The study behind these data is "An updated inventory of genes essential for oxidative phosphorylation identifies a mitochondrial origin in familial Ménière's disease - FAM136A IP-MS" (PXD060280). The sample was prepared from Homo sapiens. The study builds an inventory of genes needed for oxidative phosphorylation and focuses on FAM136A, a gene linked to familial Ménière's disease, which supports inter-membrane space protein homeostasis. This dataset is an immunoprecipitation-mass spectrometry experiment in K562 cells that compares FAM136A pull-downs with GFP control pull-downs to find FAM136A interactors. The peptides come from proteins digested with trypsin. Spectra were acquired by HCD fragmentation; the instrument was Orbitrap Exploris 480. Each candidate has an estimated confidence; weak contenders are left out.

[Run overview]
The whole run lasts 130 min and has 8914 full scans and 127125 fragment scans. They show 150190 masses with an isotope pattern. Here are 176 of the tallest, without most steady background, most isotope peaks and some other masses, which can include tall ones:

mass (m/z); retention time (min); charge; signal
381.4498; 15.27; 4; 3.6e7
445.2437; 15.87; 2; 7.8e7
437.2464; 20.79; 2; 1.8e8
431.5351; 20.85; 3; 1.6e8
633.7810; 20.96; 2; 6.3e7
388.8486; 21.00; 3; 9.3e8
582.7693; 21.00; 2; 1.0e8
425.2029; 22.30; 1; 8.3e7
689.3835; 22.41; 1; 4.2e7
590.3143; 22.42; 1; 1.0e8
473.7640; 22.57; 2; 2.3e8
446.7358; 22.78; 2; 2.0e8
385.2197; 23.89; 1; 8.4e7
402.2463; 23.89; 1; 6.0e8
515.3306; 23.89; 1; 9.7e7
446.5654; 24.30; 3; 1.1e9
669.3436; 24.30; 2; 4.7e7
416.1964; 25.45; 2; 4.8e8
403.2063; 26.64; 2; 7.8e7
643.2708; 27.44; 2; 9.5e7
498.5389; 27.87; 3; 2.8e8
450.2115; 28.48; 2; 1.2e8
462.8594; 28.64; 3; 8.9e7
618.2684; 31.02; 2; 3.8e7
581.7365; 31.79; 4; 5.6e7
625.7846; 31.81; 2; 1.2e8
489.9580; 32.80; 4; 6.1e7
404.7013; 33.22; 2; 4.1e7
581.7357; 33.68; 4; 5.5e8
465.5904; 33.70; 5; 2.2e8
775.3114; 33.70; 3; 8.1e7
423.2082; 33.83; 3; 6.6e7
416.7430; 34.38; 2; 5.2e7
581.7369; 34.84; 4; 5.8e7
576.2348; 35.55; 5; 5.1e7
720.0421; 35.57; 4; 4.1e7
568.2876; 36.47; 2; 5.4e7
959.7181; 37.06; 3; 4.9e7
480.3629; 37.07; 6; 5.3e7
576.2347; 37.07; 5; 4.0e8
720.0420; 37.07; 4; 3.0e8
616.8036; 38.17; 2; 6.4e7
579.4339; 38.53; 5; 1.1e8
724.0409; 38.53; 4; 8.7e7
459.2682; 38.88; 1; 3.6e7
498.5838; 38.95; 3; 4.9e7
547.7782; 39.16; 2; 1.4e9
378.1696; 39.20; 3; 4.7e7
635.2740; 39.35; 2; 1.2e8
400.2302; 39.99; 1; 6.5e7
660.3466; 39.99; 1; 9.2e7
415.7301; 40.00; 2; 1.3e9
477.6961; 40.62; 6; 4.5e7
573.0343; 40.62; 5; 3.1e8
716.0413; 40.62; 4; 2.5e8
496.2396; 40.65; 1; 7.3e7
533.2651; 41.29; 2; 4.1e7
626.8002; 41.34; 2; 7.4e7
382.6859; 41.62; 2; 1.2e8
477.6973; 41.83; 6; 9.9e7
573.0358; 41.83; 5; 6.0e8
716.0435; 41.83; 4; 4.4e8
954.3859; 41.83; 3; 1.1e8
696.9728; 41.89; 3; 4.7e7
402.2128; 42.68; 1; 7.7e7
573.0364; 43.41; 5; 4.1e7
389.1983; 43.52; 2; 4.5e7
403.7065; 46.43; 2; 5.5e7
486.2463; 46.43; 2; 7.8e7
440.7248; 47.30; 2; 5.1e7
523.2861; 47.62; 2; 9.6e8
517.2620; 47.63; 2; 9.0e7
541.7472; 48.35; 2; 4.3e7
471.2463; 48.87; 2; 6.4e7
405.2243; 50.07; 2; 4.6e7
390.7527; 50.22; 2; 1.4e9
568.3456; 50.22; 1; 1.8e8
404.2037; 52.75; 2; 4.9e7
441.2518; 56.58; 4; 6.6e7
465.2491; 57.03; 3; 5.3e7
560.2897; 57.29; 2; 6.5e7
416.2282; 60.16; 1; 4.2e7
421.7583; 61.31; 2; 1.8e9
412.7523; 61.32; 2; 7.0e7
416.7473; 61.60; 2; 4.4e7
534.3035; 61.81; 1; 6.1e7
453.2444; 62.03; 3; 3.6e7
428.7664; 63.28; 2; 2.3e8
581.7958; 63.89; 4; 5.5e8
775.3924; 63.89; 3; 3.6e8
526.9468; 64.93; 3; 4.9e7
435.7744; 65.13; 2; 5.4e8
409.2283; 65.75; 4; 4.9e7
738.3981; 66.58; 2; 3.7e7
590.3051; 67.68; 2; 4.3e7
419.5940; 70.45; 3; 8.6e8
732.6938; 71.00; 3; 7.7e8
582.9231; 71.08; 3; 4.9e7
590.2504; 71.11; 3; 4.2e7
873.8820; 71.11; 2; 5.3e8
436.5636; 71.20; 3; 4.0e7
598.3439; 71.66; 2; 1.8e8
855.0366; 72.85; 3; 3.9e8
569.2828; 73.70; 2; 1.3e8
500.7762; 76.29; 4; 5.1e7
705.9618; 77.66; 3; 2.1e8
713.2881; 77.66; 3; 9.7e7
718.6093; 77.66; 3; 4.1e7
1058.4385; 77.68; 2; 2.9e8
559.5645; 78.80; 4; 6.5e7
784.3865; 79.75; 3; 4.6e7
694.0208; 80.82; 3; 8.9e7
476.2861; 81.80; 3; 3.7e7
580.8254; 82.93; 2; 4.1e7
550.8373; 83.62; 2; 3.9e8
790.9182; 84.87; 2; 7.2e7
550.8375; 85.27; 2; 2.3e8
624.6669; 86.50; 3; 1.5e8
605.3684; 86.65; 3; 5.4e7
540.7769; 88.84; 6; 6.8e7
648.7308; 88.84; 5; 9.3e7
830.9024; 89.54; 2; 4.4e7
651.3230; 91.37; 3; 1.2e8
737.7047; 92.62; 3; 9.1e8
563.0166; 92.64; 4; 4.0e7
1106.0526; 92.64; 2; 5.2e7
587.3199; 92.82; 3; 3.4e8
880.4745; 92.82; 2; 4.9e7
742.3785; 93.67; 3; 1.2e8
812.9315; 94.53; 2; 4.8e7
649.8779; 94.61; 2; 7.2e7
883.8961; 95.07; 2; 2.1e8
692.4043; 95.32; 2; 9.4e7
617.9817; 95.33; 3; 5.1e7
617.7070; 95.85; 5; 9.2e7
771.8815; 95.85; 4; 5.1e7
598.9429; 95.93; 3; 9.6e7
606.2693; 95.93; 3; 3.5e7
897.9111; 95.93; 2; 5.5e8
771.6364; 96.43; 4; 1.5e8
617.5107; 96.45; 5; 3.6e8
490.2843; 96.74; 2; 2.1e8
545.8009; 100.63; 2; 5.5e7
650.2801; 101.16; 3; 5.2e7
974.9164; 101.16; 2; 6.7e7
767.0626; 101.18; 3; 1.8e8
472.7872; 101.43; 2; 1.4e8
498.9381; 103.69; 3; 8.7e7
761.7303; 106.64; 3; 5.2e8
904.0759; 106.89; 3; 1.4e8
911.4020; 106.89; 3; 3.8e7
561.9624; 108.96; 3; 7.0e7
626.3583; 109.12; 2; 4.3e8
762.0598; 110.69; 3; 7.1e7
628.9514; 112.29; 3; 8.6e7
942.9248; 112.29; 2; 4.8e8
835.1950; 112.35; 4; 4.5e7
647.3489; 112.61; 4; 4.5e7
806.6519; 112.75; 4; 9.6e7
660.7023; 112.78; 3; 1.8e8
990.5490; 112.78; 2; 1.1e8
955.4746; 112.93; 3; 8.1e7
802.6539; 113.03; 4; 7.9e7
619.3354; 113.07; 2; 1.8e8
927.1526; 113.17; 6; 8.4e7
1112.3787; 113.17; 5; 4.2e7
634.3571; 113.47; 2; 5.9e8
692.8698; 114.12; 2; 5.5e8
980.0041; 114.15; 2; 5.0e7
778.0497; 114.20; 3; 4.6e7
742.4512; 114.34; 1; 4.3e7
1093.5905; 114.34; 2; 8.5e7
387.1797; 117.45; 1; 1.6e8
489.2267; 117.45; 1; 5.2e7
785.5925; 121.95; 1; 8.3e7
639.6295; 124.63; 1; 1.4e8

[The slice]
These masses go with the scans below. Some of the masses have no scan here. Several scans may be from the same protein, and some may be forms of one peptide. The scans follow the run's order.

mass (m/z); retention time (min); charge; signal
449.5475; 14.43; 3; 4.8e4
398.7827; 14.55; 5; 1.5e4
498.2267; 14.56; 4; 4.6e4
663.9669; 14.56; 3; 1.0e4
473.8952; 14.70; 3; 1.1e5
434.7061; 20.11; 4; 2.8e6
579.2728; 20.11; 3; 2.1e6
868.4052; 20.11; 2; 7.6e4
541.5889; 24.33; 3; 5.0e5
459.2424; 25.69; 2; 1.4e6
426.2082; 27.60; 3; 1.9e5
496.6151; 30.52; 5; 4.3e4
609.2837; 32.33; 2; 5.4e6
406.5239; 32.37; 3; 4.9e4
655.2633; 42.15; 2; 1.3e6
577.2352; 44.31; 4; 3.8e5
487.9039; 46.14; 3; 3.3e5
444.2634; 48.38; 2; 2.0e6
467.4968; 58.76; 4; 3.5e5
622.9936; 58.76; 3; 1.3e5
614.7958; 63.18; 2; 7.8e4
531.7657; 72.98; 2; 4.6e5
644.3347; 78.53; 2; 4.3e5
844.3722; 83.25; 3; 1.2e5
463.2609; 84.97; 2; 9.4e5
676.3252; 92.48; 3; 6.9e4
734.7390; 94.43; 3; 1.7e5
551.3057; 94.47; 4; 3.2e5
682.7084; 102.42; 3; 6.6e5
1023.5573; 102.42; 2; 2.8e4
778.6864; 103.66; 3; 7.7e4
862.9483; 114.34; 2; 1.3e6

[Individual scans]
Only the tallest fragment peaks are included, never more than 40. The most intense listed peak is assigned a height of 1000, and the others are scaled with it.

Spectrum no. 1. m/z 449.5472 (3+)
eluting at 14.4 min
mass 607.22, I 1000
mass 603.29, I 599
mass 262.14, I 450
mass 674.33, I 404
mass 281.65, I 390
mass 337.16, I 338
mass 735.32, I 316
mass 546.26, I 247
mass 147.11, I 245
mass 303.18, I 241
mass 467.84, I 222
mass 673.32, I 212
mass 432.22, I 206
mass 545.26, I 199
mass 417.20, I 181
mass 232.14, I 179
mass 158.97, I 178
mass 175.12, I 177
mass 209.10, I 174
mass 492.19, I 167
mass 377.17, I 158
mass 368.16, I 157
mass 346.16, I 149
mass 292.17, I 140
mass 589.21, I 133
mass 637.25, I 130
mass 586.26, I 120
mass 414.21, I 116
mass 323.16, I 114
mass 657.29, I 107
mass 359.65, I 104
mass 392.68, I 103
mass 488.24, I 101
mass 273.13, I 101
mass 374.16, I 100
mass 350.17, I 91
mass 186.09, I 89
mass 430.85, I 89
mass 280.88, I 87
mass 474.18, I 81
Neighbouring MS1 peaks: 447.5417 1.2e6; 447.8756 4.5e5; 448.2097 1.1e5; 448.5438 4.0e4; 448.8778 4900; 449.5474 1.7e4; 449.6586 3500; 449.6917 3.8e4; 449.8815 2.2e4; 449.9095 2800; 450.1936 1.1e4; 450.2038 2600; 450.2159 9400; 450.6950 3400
First choice: AHHAAGQAGNEAGR
Posterior probability: 99%
Runners-up: n/a
Source protein: Suprabasin (SBSN, Q6UWP8)
Annotation: y1 = 175.12, y2 = 232.14, y3 = 303.18, y4 = 432.22, y5 = 546.26, y6 = 603.29, y7 = 674.33, b2 = 209.10, b3 = 346.16, b4 = 417.20, b5 = 488.24, b6 = 545.26, b6++ = 273.13, b7 = 673.32, b7++ = 337.16, y4-H2O = 414.21, y6-NH3 = 586.26, y7-NH3 = 657.29, b9-NH3++ = 392.68, int(GQ) = 186.09

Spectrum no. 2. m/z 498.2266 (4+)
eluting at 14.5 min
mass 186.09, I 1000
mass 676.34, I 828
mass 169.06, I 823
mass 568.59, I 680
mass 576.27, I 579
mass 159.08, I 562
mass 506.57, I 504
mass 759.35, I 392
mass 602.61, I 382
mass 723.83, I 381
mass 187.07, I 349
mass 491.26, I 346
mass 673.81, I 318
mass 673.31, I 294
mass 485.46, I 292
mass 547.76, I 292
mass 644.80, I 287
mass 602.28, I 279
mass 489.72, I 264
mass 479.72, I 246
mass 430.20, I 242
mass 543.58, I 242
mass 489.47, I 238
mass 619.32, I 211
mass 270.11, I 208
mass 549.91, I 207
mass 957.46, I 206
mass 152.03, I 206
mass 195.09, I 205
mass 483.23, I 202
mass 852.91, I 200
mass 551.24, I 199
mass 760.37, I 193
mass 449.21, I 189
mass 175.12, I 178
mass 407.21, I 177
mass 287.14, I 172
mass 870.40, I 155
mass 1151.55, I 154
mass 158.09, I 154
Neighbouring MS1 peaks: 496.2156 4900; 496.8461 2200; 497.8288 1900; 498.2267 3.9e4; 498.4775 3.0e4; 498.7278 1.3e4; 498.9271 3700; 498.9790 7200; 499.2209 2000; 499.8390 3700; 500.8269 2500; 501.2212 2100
First choice: GQTGEATGHGHSGHGQSTQR
Posterior probability: 99%
Runners-up: n/a
Source protein: Filaggrin-2 (FLG2, Q5D862)
Annotation: y1 = 175.12, y4 = 491.26, y5 = 619.32, y6 = 676.34, y7++ = 407.21, y9 = 957.46, y10++ = 547.76, y11 = 1151.55, y11++ = 576.27, y12++ = 644.80, y12+++ = 430.20, y13++ = 673.31, y13+++ = 449.21, y14++ = 723.83, y15++ = 759.35, y15+++ = 506.57, y17+++ = 568.59, y18+++ = 602.28, b2 = 186.09, b3 = 287.14, b2-NH3 = 169.06, b3-NH3 = 270.11, a2 = 158.09, int(TG) = 159.08, int(GE) = 187.07, int(GH) = 195.09, y18+++ 13C = 602.61, y13++ 13C = 673.81

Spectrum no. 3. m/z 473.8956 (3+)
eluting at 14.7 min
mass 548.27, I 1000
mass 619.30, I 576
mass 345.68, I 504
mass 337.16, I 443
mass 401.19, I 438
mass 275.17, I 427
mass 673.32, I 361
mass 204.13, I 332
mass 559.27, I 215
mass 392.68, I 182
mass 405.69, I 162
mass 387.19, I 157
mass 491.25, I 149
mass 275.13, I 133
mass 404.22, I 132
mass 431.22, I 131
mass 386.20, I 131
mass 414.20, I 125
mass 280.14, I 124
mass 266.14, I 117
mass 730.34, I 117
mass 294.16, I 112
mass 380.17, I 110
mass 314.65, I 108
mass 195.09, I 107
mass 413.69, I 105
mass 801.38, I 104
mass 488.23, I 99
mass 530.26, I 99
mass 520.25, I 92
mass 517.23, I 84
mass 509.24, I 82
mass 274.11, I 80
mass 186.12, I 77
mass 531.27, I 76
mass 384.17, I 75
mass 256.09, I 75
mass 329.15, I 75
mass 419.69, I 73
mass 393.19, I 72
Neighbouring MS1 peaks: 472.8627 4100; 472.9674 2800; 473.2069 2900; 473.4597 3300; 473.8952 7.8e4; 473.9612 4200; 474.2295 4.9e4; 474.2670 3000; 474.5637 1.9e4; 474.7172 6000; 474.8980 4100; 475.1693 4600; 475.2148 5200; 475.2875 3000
First choice: GVHHGANQAGSEAGK
Posterior probability: 99%
Runners-up: n/a
Source protein: Suprabasin (SBSN, Q6UWP8)
Annotation: y2 = 204.13, y3 = 275.17, y4 = 404.22, y5 = 491.25, y6 = 548.27, y7 = 619.30, b3 = 294.16, b4 = 431.22, b5 = 488.23, b6 = 559.27, b6++ = 280.14, b7 = 673.32, b7++ = 337.16, b8 = 801.38, b8++ = 401.19, y2-H2O = 186.12, y4-H2O = 386.20, y6-H2O = 530.26, y8-NH3 = 730.34, b8-NH3++ = 392.68, int(HG) = 195.09, int(GSE-H2O) = 256.09, int(GSE) = 274.11, int(HH) = 275.13, int(HGAN) = 380.17

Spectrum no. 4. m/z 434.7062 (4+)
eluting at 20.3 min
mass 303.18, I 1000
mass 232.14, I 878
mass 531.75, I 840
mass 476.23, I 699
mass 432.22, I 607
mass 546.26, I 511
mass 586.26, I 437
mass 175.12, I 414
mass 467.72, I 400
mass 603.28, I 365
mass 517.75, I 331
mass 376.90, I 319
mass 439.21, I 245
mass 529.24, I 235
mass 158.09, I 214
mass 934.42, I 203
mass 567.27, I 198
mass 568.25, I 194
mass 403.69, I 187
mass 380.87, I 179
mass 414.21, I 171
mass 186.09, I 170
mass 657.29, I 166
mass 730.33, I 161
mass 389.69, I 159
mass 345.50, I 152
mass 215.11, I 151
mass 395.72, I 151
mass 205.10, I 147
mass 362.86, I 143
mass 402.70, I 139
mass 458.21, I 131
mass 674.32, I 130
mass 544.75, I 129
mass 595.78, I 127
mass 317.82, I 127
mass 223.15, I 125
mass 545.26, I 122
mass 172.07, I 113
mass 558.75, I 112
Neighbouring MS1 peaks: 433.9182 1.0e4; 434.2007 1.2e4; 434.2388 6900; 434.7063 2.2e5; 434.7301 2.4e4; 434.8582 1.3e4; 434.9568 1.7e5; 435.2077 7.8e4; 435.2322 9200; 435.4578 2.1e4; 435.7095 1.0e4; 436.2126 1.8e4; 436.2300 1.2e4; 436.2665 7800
Against scan 1, the neutral mass is about 389.18 Da heavier. Recurring here: scan 1's y1, y2, y3, y4, y5, y6 and y7. Moved by the same mass, divided by the ion's charge: that scan's b6 to 934.42 (b10 here), b6++ to 467.72 (b10++ here), b7++ to 531.75 (b11++ here).
First choice: FGQGAHHAAGQAGNEAGR
Posterior probability: 99%
Runners-up: n/a
Source protein: Suprabasin (SBSN, Q6UWP8)
Annotation: y1 = 175.12, y2 = 232.14, y3 = 303.18, y4 = 432.22, y5 = 546.26, y6 = 603.28, y7 = 674.32, b2 = 205.10, b8++ = 403.69, b9++ = 439.21, b10 = 934.42, b10++ = 467.72, b11++ = 531.75, b12++ = 567.27, b13++ = 595.78, y1-NH3 = 158.09, y2-NH3 = 215.11, y4-H2O = 414.21, y5-NH3 = 529.24, y6-NH3 = 586.26, y7-NH3 = 657.29, b12-NH3++ = 558.75, int(GN) = 172.07, int(GQ) = 186.09

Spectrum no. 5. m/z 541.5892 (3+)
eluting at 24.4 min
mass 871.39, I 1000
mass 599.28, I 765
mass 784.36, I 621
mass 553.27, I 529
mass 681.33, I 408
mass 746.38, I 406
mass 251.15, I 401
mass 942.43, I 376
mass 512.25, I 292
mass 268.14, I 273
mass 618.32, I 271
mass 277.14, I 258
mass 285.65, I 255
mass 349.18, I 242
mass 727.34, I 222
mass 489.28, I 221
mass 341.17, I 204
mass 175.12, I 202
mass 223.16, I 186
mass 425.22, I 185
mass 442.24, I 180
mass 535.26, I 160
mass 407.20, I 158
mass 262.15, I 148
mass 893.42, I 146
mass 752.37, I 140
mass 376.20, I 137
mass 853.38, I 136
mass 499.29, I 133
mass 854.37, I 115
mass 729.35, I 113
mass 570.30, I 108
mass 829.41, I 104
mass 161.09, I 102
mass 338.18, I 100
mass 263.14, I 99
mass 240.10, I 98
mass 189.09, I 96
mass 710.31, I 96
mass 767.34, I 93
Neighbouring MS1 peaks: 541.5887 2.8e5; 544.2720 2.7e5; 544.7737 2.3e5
First choice: HLSSQQASGQSYSSR
Posterior probability: 99%
Runners-up: n/a
Source protein: Keratin, type I cytoskeletal 16 (KRT16, P08779) (or a close relative)
Annotation: y1 = 175.12, y2 = 262.15, y3 = 349.18, y4 = 512.25, y5 = 599.28, y6 = 727.34, y7 = 784.36, y8 = 871.39, y9 = 942.43, b2 = 251.15, b3 = 338.18, b4 = 425.22, b5 = 553.27, b5++ = 277.14, b6 = 681.33, b6++ = 341.17, b7 = 752.37, y6-NH3 = 710.31, y7-NH3 = 767.34, y8-H2O = 853.38, y8-NH3 = 854.37, b4-H2O = 407.20, b5-H2O = 535.26, b5-H2O++ = 268.14, a2 = 223.16

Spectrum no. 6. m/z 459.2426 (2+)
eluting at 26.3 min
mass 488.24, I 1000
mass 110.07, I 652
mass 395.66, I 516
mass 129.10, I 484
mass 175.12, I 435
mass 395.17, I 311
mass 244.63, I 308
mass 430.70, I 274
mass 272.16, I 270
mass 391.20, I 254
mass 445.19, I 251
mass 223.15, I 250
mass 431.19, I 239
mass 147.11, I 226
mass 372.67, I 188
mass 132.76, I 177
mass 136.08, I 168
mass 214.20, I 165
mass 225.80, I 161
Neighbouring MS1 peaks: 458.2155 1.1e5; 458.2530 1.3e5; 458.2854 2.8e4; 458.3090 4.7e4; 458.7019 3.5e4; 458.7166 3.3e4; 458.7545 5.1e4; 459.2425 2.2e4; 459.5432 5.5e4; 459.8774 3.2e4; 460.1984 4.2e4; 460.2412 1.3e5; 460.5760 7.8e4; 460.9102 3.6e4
First choice: unassigned

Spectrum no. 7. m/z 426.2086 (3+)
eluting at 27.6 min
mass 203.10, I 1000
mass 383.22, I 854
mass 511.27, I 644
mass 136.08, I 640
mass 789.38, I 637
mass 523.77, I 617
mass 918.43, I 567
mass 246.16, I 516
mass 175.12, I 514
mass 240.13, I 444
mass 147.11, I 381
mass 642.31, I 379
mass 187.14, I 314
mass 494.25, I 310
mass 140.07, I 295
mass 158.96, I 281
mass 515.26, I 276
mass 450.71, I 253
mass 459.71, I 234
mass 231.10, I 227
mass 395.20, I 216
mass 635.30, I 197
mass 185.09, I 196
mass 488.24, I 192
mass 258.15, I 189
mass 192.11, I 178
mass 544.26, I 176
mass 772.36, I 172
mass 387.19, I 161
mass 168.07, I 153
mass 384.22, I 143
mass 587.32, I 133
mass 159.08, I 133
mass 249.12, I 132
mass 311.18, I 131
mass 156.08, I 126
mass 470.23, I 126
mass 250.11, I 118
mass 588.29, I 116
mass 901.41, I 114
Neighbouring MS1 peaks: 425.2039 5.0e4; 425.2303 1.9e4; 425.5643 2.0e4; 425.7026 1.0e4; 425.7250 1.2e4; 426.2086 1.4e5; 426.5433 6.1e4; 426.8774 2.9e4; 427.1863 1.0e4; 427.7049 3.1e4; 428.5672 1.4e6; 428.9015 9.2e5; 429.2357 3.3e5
First choice: TEKEFMQHAR
Posterior probability: 99%
Runners-up: n/a
Source protein: Large ribosomal subunit protein mL45 (MRPL45, Q9BRJ2)
Annotation: y1 = 175.12, y2 = 246.16, y3 = 383.22, y3++ = 192.11, y4 = 511.27, y5 = 642.31, y6 = 789.38, y6++ = 395.20, y7 = 918.43, y7++ = 459.71, y8++ = 523.77, y9++ = 588.29, b2 = 231.10, b4 = 488.24, b5 = 635.30, y4-NH3 = 494.25, y6-NH3 = 772.36, y7-NH3 = 901.41, y7-H2O++ = 450.71, y8-NH3++ = 515.26, b4-H2O = 470.23, a2 = 203.10, int(EK-H2O) = 240.13, int(EK) = 258.15, int(EKE) = 387.19

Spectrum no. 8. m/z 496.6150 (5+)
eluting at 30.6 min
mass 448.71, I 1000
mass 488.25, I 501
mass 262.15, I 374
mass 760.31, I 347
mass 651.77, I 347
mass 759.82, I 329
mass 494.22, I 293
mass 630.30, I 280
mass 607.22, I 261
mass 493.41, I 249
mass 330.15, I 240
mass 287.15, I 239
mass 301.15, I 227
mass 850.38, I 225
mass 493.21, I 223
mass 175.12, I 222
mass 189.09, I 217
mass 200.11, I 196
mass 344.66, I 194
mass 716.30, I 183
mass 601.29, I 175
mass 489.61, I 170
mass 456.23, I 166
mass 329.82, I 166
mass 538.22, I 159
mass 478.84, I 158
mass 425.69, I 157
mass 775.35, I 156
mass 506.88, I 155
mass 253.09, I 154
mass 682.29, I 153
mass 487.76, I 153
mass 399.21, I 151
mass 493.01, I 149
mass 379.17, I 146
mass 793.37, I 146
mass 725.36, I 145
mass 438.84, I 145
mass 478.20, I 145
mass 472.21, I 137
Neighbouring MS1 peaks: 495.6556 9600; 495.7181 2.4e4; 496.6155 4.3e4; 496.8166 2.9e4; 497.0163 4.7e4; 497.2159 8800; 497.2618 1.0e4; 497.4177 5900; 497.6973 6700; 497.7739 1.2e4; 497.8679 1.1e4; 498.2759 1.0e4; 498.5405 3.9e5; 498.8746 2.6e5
First choice: SGYRHSSWSEGEEHGYSSGHSR
Posterior probability: 99%
Runners-up: n/a
Source protein: Filaggrin-2 (FLG2, Q5D862)
Annotation: y1 = 175.12, y2 = 262.15, y3 = 399.21, y3++ = 200.11, y4 = 456.23, y6 = 630.30, y7 = 793.37, y8 = 850.38, y8++ = 425.69, y9++ = 494.22, y9+++ = 329.82, y12++ = 651.77, y13++ = 716.30, y14++ = 759.82, y14+++ = 506.88, b5 = 601.29, b5++ = 301.15, b6++ = 344.66, b7 = 775.35, b12++ = 682.29, b7-H2O++ = 379.17, b8-H2O++ = 472.21, precursor-H2O^5 = 493.01, precursor-NH3^5 = 493.21, precursor-NH3^5 13C = 493.41, y14++ 13C = 760.31

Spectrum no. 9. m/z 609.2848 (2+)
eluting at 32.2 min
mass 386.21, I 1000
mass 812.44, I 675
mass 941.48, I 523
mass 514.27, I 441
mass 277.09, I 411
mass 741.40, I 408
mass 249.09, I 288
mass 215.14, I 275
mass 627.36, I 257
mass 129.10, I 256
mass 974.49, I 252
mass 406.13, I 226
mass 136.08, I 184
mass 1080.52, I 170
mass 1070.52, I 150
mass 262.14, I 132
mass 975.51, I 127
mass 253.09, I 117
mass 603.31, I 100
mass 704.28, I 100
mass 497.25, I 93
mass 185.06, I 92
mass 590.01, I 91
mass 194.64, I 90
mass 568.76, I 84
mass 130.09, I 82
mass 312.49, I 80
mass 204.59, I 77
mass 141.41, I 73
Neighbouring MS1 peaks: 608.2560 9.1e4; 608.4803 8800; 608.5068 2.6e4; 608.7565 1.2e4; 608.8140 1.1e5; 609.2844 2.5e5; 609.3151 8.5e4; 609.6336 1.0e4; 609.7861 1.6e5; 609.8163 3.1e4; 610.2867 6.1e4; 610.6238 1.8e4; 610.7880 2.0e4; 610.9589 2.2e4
First choice: M[+15.9949]EEANIQPNR
Posterior probability: 99%
Runners-up: n/a
Source protein: Leucine-rich PPR motif-containing protein, mitochondrial (LRPPRC, P42704)
Annotation: y3 = 386.21, y4 = 514.27, y5 = 627.36, y6 = 741.40, y7 = 812.44, y8 = 941.48, y9 = 1070.52, b2 = 277.09, b3 = 406.13, y4-NH3 = 497.25, a2 = 249.09

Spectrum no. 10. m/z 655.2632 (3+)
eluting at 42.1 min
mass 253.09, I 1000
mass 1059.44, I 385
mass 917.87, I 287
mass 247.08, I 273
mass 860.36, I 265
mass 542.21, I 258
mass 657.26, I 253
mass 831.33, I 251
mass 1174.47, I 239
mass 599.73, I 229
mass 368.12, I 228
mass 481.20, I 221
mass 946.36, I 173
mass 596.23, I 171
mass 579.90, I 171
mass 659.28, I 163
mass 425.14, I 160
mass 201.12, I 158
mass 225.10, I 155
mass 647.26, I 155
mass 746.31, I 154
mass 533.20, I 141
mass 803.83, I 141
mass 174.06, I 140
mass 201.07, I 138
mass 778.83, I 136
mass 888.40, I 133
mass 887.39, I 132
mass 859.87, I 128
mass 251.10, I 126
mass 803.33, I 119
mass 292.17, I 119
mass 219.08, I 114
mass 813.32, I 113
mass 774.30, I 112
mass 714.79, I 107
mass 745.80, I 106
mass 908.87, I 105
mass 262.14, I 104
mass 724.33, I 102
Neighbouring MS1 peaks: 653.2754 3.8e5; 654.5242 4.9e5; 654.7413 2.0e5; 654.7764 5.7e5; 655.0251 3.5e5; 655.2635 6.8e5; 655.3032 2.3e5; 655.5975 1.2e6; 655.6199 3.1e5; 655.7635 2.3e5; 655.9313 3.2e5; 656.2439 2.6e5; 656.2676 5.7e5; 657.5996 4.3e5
First choice: not identified

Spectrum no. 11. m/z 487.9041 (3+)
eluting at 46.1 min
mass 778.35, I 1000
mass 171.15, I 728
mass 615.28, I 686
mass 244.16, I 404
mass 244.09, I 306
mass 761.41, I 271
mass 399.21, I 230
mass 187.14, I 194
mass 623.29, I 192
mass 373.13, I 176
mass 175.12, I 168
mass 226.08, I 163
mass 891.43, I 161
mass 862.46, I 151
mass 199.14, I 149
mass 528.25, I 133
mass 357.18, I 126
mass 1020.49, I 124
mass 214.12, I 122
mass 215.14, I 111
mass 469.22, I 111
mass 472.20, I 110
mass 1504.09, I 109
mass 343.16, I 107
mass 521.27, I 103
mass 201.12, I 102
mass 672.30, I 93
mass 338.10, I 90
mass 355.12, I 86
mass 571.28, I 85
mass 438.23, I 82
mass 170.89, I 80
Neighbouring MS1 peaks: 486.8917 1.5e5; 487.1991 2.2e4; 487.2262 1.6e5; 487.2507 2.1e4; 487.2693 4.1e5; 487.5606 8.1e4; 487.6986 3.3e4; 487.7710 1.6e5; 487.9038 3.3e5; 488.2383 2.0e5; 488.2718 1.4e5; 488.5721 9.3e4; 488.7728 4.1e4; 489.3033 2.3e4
First choice: VVENEIYSESHR
Posterior probability: 99%
Runners-up: n/a
Source protein: RCC1-like G exchanging factor-like protein (RCC1L, Q96I51)
Annotation: y1 = 175.12, y3 = 399.21, y4 = 528.25, y5 = 615.28, y6 = 778.35, y7 = 891.43, b2 = 199.14, a2 = 171.15, int(EN-H2O) = 226.08, int(EN) = 244.09, int(VEN) = 343.16, int(NEI) = 357.18, int(ENE) = 373.13, int(VENE) = 472.20

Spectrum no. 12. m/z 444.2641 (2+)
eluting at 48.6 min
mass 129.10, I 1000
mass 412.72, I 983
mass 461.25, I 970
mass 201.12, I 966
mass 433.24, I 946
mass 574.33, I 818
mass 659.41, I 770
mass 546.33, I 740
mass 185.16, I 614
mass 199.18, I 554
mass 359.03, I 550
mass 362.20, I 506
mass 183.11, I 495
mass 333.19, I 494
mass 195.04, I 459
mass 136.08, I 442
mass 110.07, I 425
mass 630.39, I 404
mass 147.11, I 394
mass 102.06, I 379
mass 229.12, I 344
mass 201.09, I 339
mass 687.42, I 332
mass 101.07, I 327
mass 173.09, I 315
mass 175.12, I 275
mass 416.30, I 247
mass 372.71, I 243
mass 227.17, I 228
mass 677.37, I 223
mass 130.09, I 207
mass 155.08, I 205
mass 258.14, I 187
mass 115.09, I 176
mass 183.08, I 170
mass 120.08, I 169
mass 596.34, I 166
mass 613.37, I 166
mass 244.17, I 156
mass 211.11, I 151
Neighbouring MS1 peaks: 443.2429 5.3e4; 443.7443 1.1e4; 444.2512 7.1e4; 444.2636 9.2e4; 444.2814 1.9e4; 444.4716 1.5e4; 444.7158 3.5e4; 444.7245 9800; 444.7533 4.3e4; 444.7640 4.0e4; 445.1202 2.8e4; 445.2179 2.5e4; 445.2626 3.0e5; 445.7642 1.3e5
First choice: EVLLASQK
Posterior probability: 95%
Runners-up: n/a
Source protein: Small ribosomal subunit protein bS16m (MRPS16, Q9Y3D3)
Annotation: y1 = 147.11, y3 = 362.20, y4 = 433.24, y5 = 546.33, y6 = 659.41, b2 = 229.12, y1-H2O = 129.10, y1-NH3 = 130.09, y2-NH3 = 258.14, b2-H2O = 211.11, a1 = 102.06, a2 = 201.12, imm Q = 101.07

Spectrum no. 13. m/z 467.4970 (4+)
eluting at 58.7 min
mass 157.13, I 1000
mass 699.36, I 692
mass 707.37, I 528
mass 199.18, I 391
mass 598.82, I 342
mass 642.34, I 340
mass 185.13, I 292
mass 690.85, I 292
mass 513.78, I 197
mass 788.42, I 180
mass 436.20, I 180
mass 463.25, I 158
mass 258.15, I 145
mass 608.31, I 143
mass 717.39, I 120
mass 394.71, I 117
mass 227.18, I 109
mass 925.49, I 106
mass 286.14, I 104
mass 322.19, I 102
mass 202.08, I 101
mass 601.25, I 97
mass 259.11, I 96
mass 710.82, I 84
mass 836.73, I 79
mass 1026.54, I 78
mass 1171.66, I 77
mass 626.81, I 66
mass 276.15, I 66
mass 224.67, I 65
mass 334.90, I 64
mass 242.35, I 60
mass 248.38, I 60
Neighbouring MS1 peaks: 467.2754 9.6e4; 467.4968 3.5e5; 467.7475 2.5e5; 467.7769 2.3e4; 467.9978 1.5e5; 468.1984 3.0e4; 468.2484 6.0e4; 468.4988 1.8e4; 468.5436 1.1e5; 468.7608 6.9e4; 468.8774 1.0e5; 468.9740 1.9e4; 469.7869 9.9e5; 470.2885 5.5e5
First choice: ALDGINSGITHAGREVEK
Posterior probability: 99%
Runners-up: n/a
Source protein: Suprabasin (SBSN, Q6UWP8)
Annotation: y2 = 276.15, y6 = 717.39, y7 = 788.42, y8 = 925.49, y8++ = 463.25, y9 = 1026.54, y9++ = 513.78, y11++ = 598.82, y12++ = 642.34, y13++ = 699.36, b2 = 185.13, y2-H2O = 258.15, y13-NH3++ = 690.85, a2 = 157.13, int(NS) = 202.08, int(NSG) = 259.11, int(LDG) = 286.14

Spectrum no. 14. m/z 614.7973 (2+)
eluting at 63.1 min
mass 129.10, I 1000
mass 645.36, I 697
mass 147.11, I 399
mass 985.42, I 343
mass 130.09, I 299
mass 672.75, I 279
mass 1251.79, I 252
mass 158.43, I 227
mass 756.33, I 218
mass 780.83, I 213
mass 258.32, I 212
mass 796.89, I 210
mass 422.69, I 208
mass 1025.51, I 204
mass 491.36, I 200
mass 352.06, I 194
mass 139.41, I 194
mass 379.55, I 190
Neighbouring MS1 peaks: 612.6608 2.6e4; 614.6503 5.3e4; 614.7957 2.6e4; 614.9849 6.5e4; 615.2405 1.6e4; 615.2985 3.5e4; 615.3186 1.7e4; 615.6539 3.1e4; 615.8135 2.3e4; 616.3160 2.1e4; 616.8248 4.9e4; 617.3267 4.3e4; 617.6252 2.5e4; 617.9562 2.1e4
First choice: unassigned

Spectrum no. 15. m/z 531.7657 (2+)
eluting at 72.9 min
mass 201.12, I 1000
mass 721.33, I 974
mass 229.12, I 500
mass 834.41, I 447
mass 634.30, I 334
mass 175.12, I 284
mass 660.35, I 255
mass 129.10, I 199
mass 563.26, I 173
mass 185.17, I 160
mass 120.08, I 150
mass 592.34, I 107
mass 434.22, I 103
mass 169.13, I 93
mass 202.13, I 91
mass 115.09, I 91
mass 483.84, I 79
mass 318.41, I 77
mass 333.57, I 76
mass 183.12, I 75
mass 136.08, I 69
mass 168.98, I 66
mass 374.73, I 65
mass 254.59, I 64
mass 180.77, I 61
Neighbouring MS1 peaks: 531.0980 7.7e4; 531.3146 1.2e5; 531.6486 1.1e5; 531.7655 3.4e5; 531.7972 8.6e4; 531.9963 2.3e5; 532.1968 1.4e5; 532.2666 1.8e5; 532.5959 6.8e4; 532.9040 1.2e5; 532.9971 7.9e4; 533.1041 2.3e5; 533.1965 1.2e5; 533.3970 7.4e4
First choice: DILSGLC[+57.0215]ER
Posterior probability: 98%
Runners-up: n/a
Source protein: Regulator of G-protein signaling 12 (RGS12, O14924)
Annotation: y1 = 175.12, y5 = 634.30, y6 = 721.33, y7 = 834.41, b2 = 229.12, a2 = 201.12, a2 13C = 202.13

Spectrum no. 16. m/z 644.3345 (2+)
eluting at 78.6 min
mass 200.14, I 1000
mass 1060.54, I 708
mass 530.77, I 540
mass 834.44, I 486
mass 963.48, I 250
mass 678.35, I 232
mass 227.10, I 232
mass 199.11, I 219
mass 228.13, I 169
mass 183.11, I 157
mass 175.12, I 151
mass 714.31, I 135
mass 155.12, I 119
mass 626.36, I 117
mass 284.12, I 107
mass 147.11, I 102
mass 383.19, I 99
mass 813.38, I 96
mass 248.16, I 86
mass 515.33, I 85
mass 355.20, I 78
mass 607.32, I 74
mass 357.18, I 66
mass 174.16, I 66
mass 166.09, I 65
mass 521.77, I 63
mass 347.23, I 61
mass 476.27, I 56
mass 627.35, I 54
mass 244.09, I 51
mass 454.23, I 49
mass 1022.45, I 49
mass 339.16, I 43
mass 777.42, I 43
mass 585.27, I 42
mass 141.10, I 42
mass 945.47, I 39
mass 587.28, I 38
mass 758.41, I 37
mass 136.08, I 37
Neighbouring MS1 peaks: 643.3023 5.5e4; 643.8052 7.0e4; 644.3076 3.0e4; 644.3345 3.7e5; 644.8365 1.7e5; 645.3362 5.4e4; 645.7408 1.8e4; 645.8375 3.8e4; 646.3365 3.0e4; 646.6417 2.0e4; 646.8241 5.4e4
First choice: NLPEGVAMEVTK
Posterior probability: 99%
Runners-up: n/a
Source protein: Small ribosomal subunit protein uS10m (MRPS10, P82664)
Annotation: y1 = 147.11, y2 = 248.16, y3 = 347.23, y4 = 476.27, y5 = 607.32, y6 = 678.35, y7 = 777.42, y8 = 834.44, y9 = 963.48, y10 = 1060.54, y10++ = 530.77, b2 = 228.13, b4 = 454.23, y9-H2O = 945.47, y10-H2O++ = 521.77, a2 = 200.14, int(PE-CO) = 199.11, int(PE) = 227.10, int(PEG) = 284.12, int(EGVA) = 357.18, int(PEGV) = 383.19, int(PEGVAM) = 585.27

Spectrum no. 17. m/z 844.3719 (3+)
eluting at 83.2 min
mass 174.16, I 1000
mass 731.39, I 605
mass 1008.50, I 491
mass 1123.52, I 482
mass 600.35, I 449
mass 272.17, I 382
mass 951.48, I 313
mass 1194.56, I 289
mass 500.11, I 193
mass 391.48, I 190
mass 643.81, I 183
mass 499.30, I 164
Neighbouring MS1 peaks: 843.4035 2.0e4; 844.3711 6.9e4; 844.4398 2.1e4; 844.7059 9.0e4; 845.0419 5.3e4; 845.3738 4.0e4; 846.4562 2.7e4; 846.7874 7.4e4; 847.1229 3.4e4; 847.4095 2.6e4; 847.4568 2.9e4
First choice: QLEETNNDYETADGGYMTLNPR
Posterior probability: 90%
Runners-up: n/a
Source protein: Low affinity immunoglobulin gamma Fc region receptor II-a (FCGR2A, P12318)
Annotation: y2 = 272.17, y4 = 499.30, y5 = 600.35, y6 = 731.39, y8 = 951.48, y9 = 1008.50, y10 = 1123.52, y11 = 1194.56

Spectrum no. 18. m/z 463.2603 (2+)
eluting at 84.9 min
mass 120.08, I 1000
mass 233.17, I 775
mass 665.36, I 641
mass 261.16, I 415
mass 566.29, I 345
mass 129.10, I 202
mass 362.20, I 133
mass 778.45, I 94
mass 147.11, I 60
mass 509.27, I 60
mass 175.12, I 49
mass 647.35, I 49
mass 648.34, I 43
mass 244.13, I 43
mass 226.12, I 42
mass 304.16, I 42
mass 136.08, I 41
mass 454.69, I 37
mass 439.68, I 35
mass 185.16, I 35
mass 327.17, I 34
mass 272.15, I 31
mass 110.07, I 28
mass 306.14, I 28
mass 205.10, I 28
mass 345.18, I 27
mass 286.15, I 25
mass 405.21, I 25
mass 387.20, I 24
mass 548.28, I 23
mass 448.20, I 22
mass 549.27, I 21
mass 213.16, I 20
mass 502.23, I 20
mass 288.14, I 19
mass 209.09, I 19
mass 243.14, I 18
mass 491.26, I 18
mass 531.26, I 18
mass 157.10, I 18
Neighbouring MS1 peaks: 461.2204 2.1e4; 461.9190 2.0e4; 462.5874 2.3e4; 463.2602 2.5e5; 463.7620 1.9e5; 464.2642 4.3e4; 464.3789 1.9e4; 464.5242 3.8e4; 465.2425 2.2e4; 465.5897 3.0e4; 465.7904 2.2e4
First choice: FLVGFTNK
Posterior probability: 99%
Runners-up: n/a
Source protein: Translocon-associated protein subunit alpha (SSR1, P43307)
Annotation: y1 = 147.11, y3 = 362.20, y4 = 509.27, y5 = 566.29, y7 = 778.45, b2 = 261.16, b6 = 665.36, y1-H2O = 129.10, y2-H2O = 243.14, y2-NH3 = 244.13, y3-NH3 = 345.18, y4-H2O = 491.26, y5-H2O = 548.28, y5-NH3 = 549.27, b6-H2O = 647.35, a2 = 233.17, int(VG) = 157.10, int(LV-CO) = 185.16, int(GF) = 205.10, int(LV) = 213.16, int(GFT-H2O) = 288.14, int(VGF) = 304.16, int(GFT) = 306.14, int(VGFT) = 405.21, imm F = 120.08

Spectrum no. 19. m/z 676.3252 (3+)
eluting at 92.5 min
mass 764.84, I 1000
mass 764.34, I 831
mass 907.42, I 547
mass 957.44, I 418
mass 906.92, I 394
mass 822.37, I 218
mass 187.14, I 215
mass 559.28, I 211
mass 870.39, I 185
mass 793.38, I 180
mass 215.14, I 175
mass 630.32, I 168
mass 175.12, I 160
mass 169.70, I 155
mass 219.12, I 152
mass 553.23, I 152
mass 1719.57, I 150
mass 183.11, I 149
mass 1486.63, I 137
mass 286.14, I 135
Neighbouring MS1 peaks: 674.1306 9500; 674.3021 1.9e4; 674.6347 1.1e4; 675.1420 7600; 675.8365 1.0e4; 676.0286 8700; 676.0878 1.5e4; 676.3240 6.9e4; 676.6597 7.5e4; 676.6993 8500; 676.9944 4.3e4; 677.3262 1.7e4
First choice: ITGLDPAGPNFEYAEAPSR plus a sodium ion in place of a proton (+21.982 Da), site not determined
Posterior probability: 40%
Runners-up: n/a
Source protein: Lipoprotein lipase (LPL, P06858), if the peptide is right
Annotation: y1 = 175.12, y5 = 559.28, y6 = 630.32, y7 = 793.38, y14++ = 764.34, y17++ = 906.92, y18++ = 957.44, b2 = 215.14, a2 = 187.14, y14++ 13C = 764.84, y17++ 13C = 907.42

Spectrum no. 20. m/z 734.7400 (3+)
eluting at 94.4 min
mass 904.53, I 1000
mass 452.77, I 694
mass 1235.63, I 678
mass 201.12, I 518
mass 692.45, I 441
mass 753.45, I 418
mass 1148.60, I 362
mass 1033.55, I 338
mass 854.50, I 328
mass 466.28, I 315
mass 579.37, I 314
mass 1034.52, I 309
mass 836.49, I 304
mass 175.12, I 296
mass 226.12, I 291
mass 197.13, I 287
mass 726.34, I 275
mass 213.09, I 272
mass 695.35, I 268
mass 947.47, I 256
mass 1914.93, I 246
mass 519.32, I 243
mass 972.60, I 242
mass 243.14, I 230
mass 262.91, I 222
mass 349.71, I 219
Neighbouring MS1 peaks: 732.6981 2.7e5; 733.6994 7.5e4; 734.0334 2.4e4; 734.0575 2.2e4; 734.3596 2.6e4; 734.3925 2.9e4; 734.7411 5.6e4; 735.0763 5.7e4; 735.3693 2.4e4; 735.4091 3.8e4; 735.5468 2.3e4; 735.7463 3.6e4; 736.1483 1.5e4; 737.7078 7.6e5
First choice: DLTKPVVTISDEPDILYKR
Posterior probability: 99%
Runners-up: n/a
Source protein: Small ribosomal subunit protein uS10m (MRPS10, P82664)
Annotation: y1 = 175.12, y3 = 466.28, y4 = 579.37, y5 = 692.45, y7 = 904.53, y7++ = 452.77, y8 = 1033.55, y9 = 1148.60, y10 = 1235.63, b7 = 753.45, b8 = 854.50, b8-H2O = 836.49, a2 = 201.12, int(PV) = 197.13, int(PD) = 213.09

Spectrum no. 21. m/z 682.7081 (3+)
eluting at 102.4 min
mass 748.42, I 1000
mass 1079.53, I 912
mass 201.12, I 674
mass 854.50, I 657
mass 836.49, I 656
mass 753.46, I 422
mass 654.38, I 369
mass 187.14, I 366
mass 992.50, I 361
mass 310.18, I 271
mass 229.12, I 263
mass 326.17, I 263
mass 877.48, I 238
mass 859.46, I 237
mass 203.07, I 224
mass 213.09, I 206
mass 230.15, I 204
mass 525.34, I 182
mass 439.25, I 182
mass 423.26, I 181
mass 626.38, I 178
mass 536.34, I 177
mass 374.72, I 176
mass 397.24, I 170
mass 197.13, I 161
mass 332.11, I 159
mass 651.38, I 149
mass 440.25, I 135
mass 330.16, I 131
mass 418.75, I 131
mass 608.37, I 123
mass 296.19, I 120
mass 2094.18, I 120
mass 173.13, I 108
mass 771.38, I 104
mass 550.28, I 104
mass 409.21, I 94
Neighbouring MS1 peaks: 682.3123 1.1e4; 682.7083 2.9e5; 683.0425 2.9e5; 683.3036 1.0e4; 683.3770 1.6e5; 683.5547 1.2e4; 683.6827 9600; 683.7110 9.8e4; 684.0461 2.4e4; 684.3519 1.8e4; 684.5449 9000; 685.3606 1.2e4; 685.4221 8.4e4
Against scan 20, the neutral mass is about 156.10 Da lighter. Recurring here: that scan's b7 and b8. Shifted by that mass, divided by the ion's charge: scan 20's y3 to 310.18 (y2 here), y5 to 536.34 (y4 here), y7 to 748.42 (y6 here), y7++ to 374.72 (y6++ here), y9 to 992.50 (y8 here).
First choice: DLTKPVVTISDEPDILYK
Posterior probability: 99%
Runners-up: n/a
Source protein: Small ribosomal subunit protein uS10m (MRPS10, P82664)
Annotation: y2 = 310.18, y3 = 423.26, y4 = 536.34, y5 = 651.38, y6 = 748.42, y6++ = 374.72, y7 = 877.48, y8 = 992.50, y9 = 1079.53, b2 = 229.12, b3 = 330.16, b6 = 654.38, b7 = 753.46, b8 = 854.50, y7-H2O = 859.46, b4-H2O = 440.25, b8-H2O = 836.49, b8-H2O++ = 418.75, a2 = 201.12, int(PV) = 197.13, int(SD) = 203.07, int(PD) = 213.09, int(TK) = 230.15, int(PDI) = 326.17, int(SDE) = 332.11, int(PVVT) = 397.24, int(PDIL) = 439.25

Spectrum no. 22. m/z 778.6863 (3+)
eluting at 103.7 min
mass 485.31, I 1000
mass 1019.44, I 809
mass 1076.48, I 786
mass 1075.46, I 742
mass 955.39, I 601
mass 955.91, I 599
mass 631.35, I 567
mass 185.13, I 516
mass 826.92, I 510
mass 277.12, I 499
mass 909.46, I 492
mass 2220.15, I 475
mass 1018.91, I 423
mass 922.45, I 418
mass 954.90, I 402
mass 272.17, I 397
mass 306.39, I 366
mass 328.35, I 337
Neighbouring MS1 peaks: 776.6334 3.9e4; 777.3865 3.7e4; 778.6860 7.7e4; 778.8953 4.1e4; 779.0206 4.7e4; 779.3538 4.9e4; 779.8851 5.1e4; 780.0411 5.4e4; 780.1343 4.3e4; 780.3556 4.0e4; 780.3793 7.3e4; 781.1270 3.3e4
First choice: AILQENGC[+57.0215]LSDSDMFSQAGLR with a sodium ion in place of a proton (+21.982 Da); the site is not settled
Posterior probability: 40%
Runners-up: n/a
Source protein: Leucine-rich PPR motif-containing protein, mitochondrial (LRPPRC, P42704), if the peptide is right
Annotation: y6 = 631.35, y8 = 909.46, y17++ = 954.90, y18++ = 1018.91, y19++ = 1075.46, b2 = 185.13

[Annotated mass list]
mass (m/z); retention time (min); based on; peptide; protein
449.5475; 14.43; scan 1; AHHAAGQAGNEAGR; SBSN
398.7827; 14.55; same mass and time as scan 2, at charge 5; GQTGEATGHGHSGHGQSTQR; FLG2
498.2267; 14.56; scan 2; GQTGEATGHGHSGHGQSTQR; FLG2
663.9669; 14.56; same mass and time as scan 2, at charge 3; GQTGEATGHGHSGHGQSTQR; FLG2
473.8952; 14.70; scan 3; GVHHGANQAGSEAGK; SBSN
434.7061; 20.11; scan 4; FGQGAHHAAGQAGNEAGR; SBSN
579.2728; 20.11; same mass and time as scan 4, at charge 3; FGQGAHHAAGQAGNEAGR; SBSN
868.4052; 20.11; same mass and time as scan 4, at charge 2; FGQGAHHAAGQAGNEAGR; SBSN
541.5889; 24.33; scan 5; HLSSQQASGQSYSSR; KRT16 (or a close relative)
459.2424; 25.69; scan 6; no label; -
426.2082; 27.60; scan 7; TEKEFMQHAR; MRPL45
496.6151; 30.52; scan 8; SGYRHSSWSEGEEHGYSSGHSR; FLG2
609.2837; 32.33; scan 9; M[+15.9949]EEANIQPNR; LRPPRC
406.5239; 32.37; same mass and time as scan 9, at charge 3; M[+15.9949]EEANIQPNR; LRPPRC
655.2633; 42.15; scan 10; no label; -
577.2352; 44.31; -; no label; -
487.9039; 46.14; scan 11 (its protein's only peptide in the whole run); VVENEIYSESHR; RCC1L (rests on one peptide)
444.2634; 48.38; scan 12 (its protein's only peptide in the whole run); EVLLASQK; MRPS16 (rests on one peptide)
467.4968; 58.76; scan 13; ALDGINSGITHAGREVEK; SBSN
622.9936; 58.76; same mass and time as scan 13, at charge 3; ALDGINSGITHAGREVEK; SBSN
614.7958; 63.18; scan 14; no label; -
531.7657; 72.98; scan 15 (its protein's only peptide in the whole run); DILSGLC[+57.0215]ER; RGS12 (rests on one peptide)
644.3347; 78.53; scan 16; NLPEGVAMEVTK; MRPS10
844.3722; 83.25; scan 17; QLEETNNDYETADGGYMTLNPR; FCGR2A
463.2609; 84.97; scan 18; FLVGFTNK; SSR1
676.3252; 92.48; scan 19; ITGLDPAGPNFEYAEAPSR, carrying a sodium ion in place of a proton (+21.982 Da) at an undetermined site (only a guess); LPL, if the peptide is right
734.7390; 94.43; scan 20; DLTKPVVTISDEPDILYKR; MRPS10
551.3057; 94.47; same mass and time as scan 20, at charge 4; DLTKPVVTISDEPDILYKR; MRPS10
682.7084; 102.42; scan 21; DLTKPVVTISDEPDILYK; MRPS10
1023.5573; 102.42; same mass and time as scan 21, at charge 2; DLTKPVVTISDEPDILYK; MRPS10
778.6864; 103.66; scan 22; AILQENGC[+57.0215]LSDSDMFSQAGLR with a sodium ion in place of a proton (+21.982 Da) (unlocalised) (only a guess); LRPPRC, if the peptide is right
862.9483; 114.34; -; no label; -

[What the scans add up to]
- Scans 1, 3, 4 and 13: 4 peptides of Suprabasin (SBSN, Q6UWP8). These scans cover residues 50-67, 137-151 and 242-259 of its 590 residues.
- Scans 2 and 8: 2 peptides of Filaggrin-2 (FLG2, Q5D862). These scans cover residues 127-148 and 1393-1412 of its 2391 residues.
- Scans 16, 20 and 21: 3 peptides of Small ribosomal subunit protein uS10m (MRPS10, P82664). These scans cover residues 57-75 and 163-174 of its 201 residues.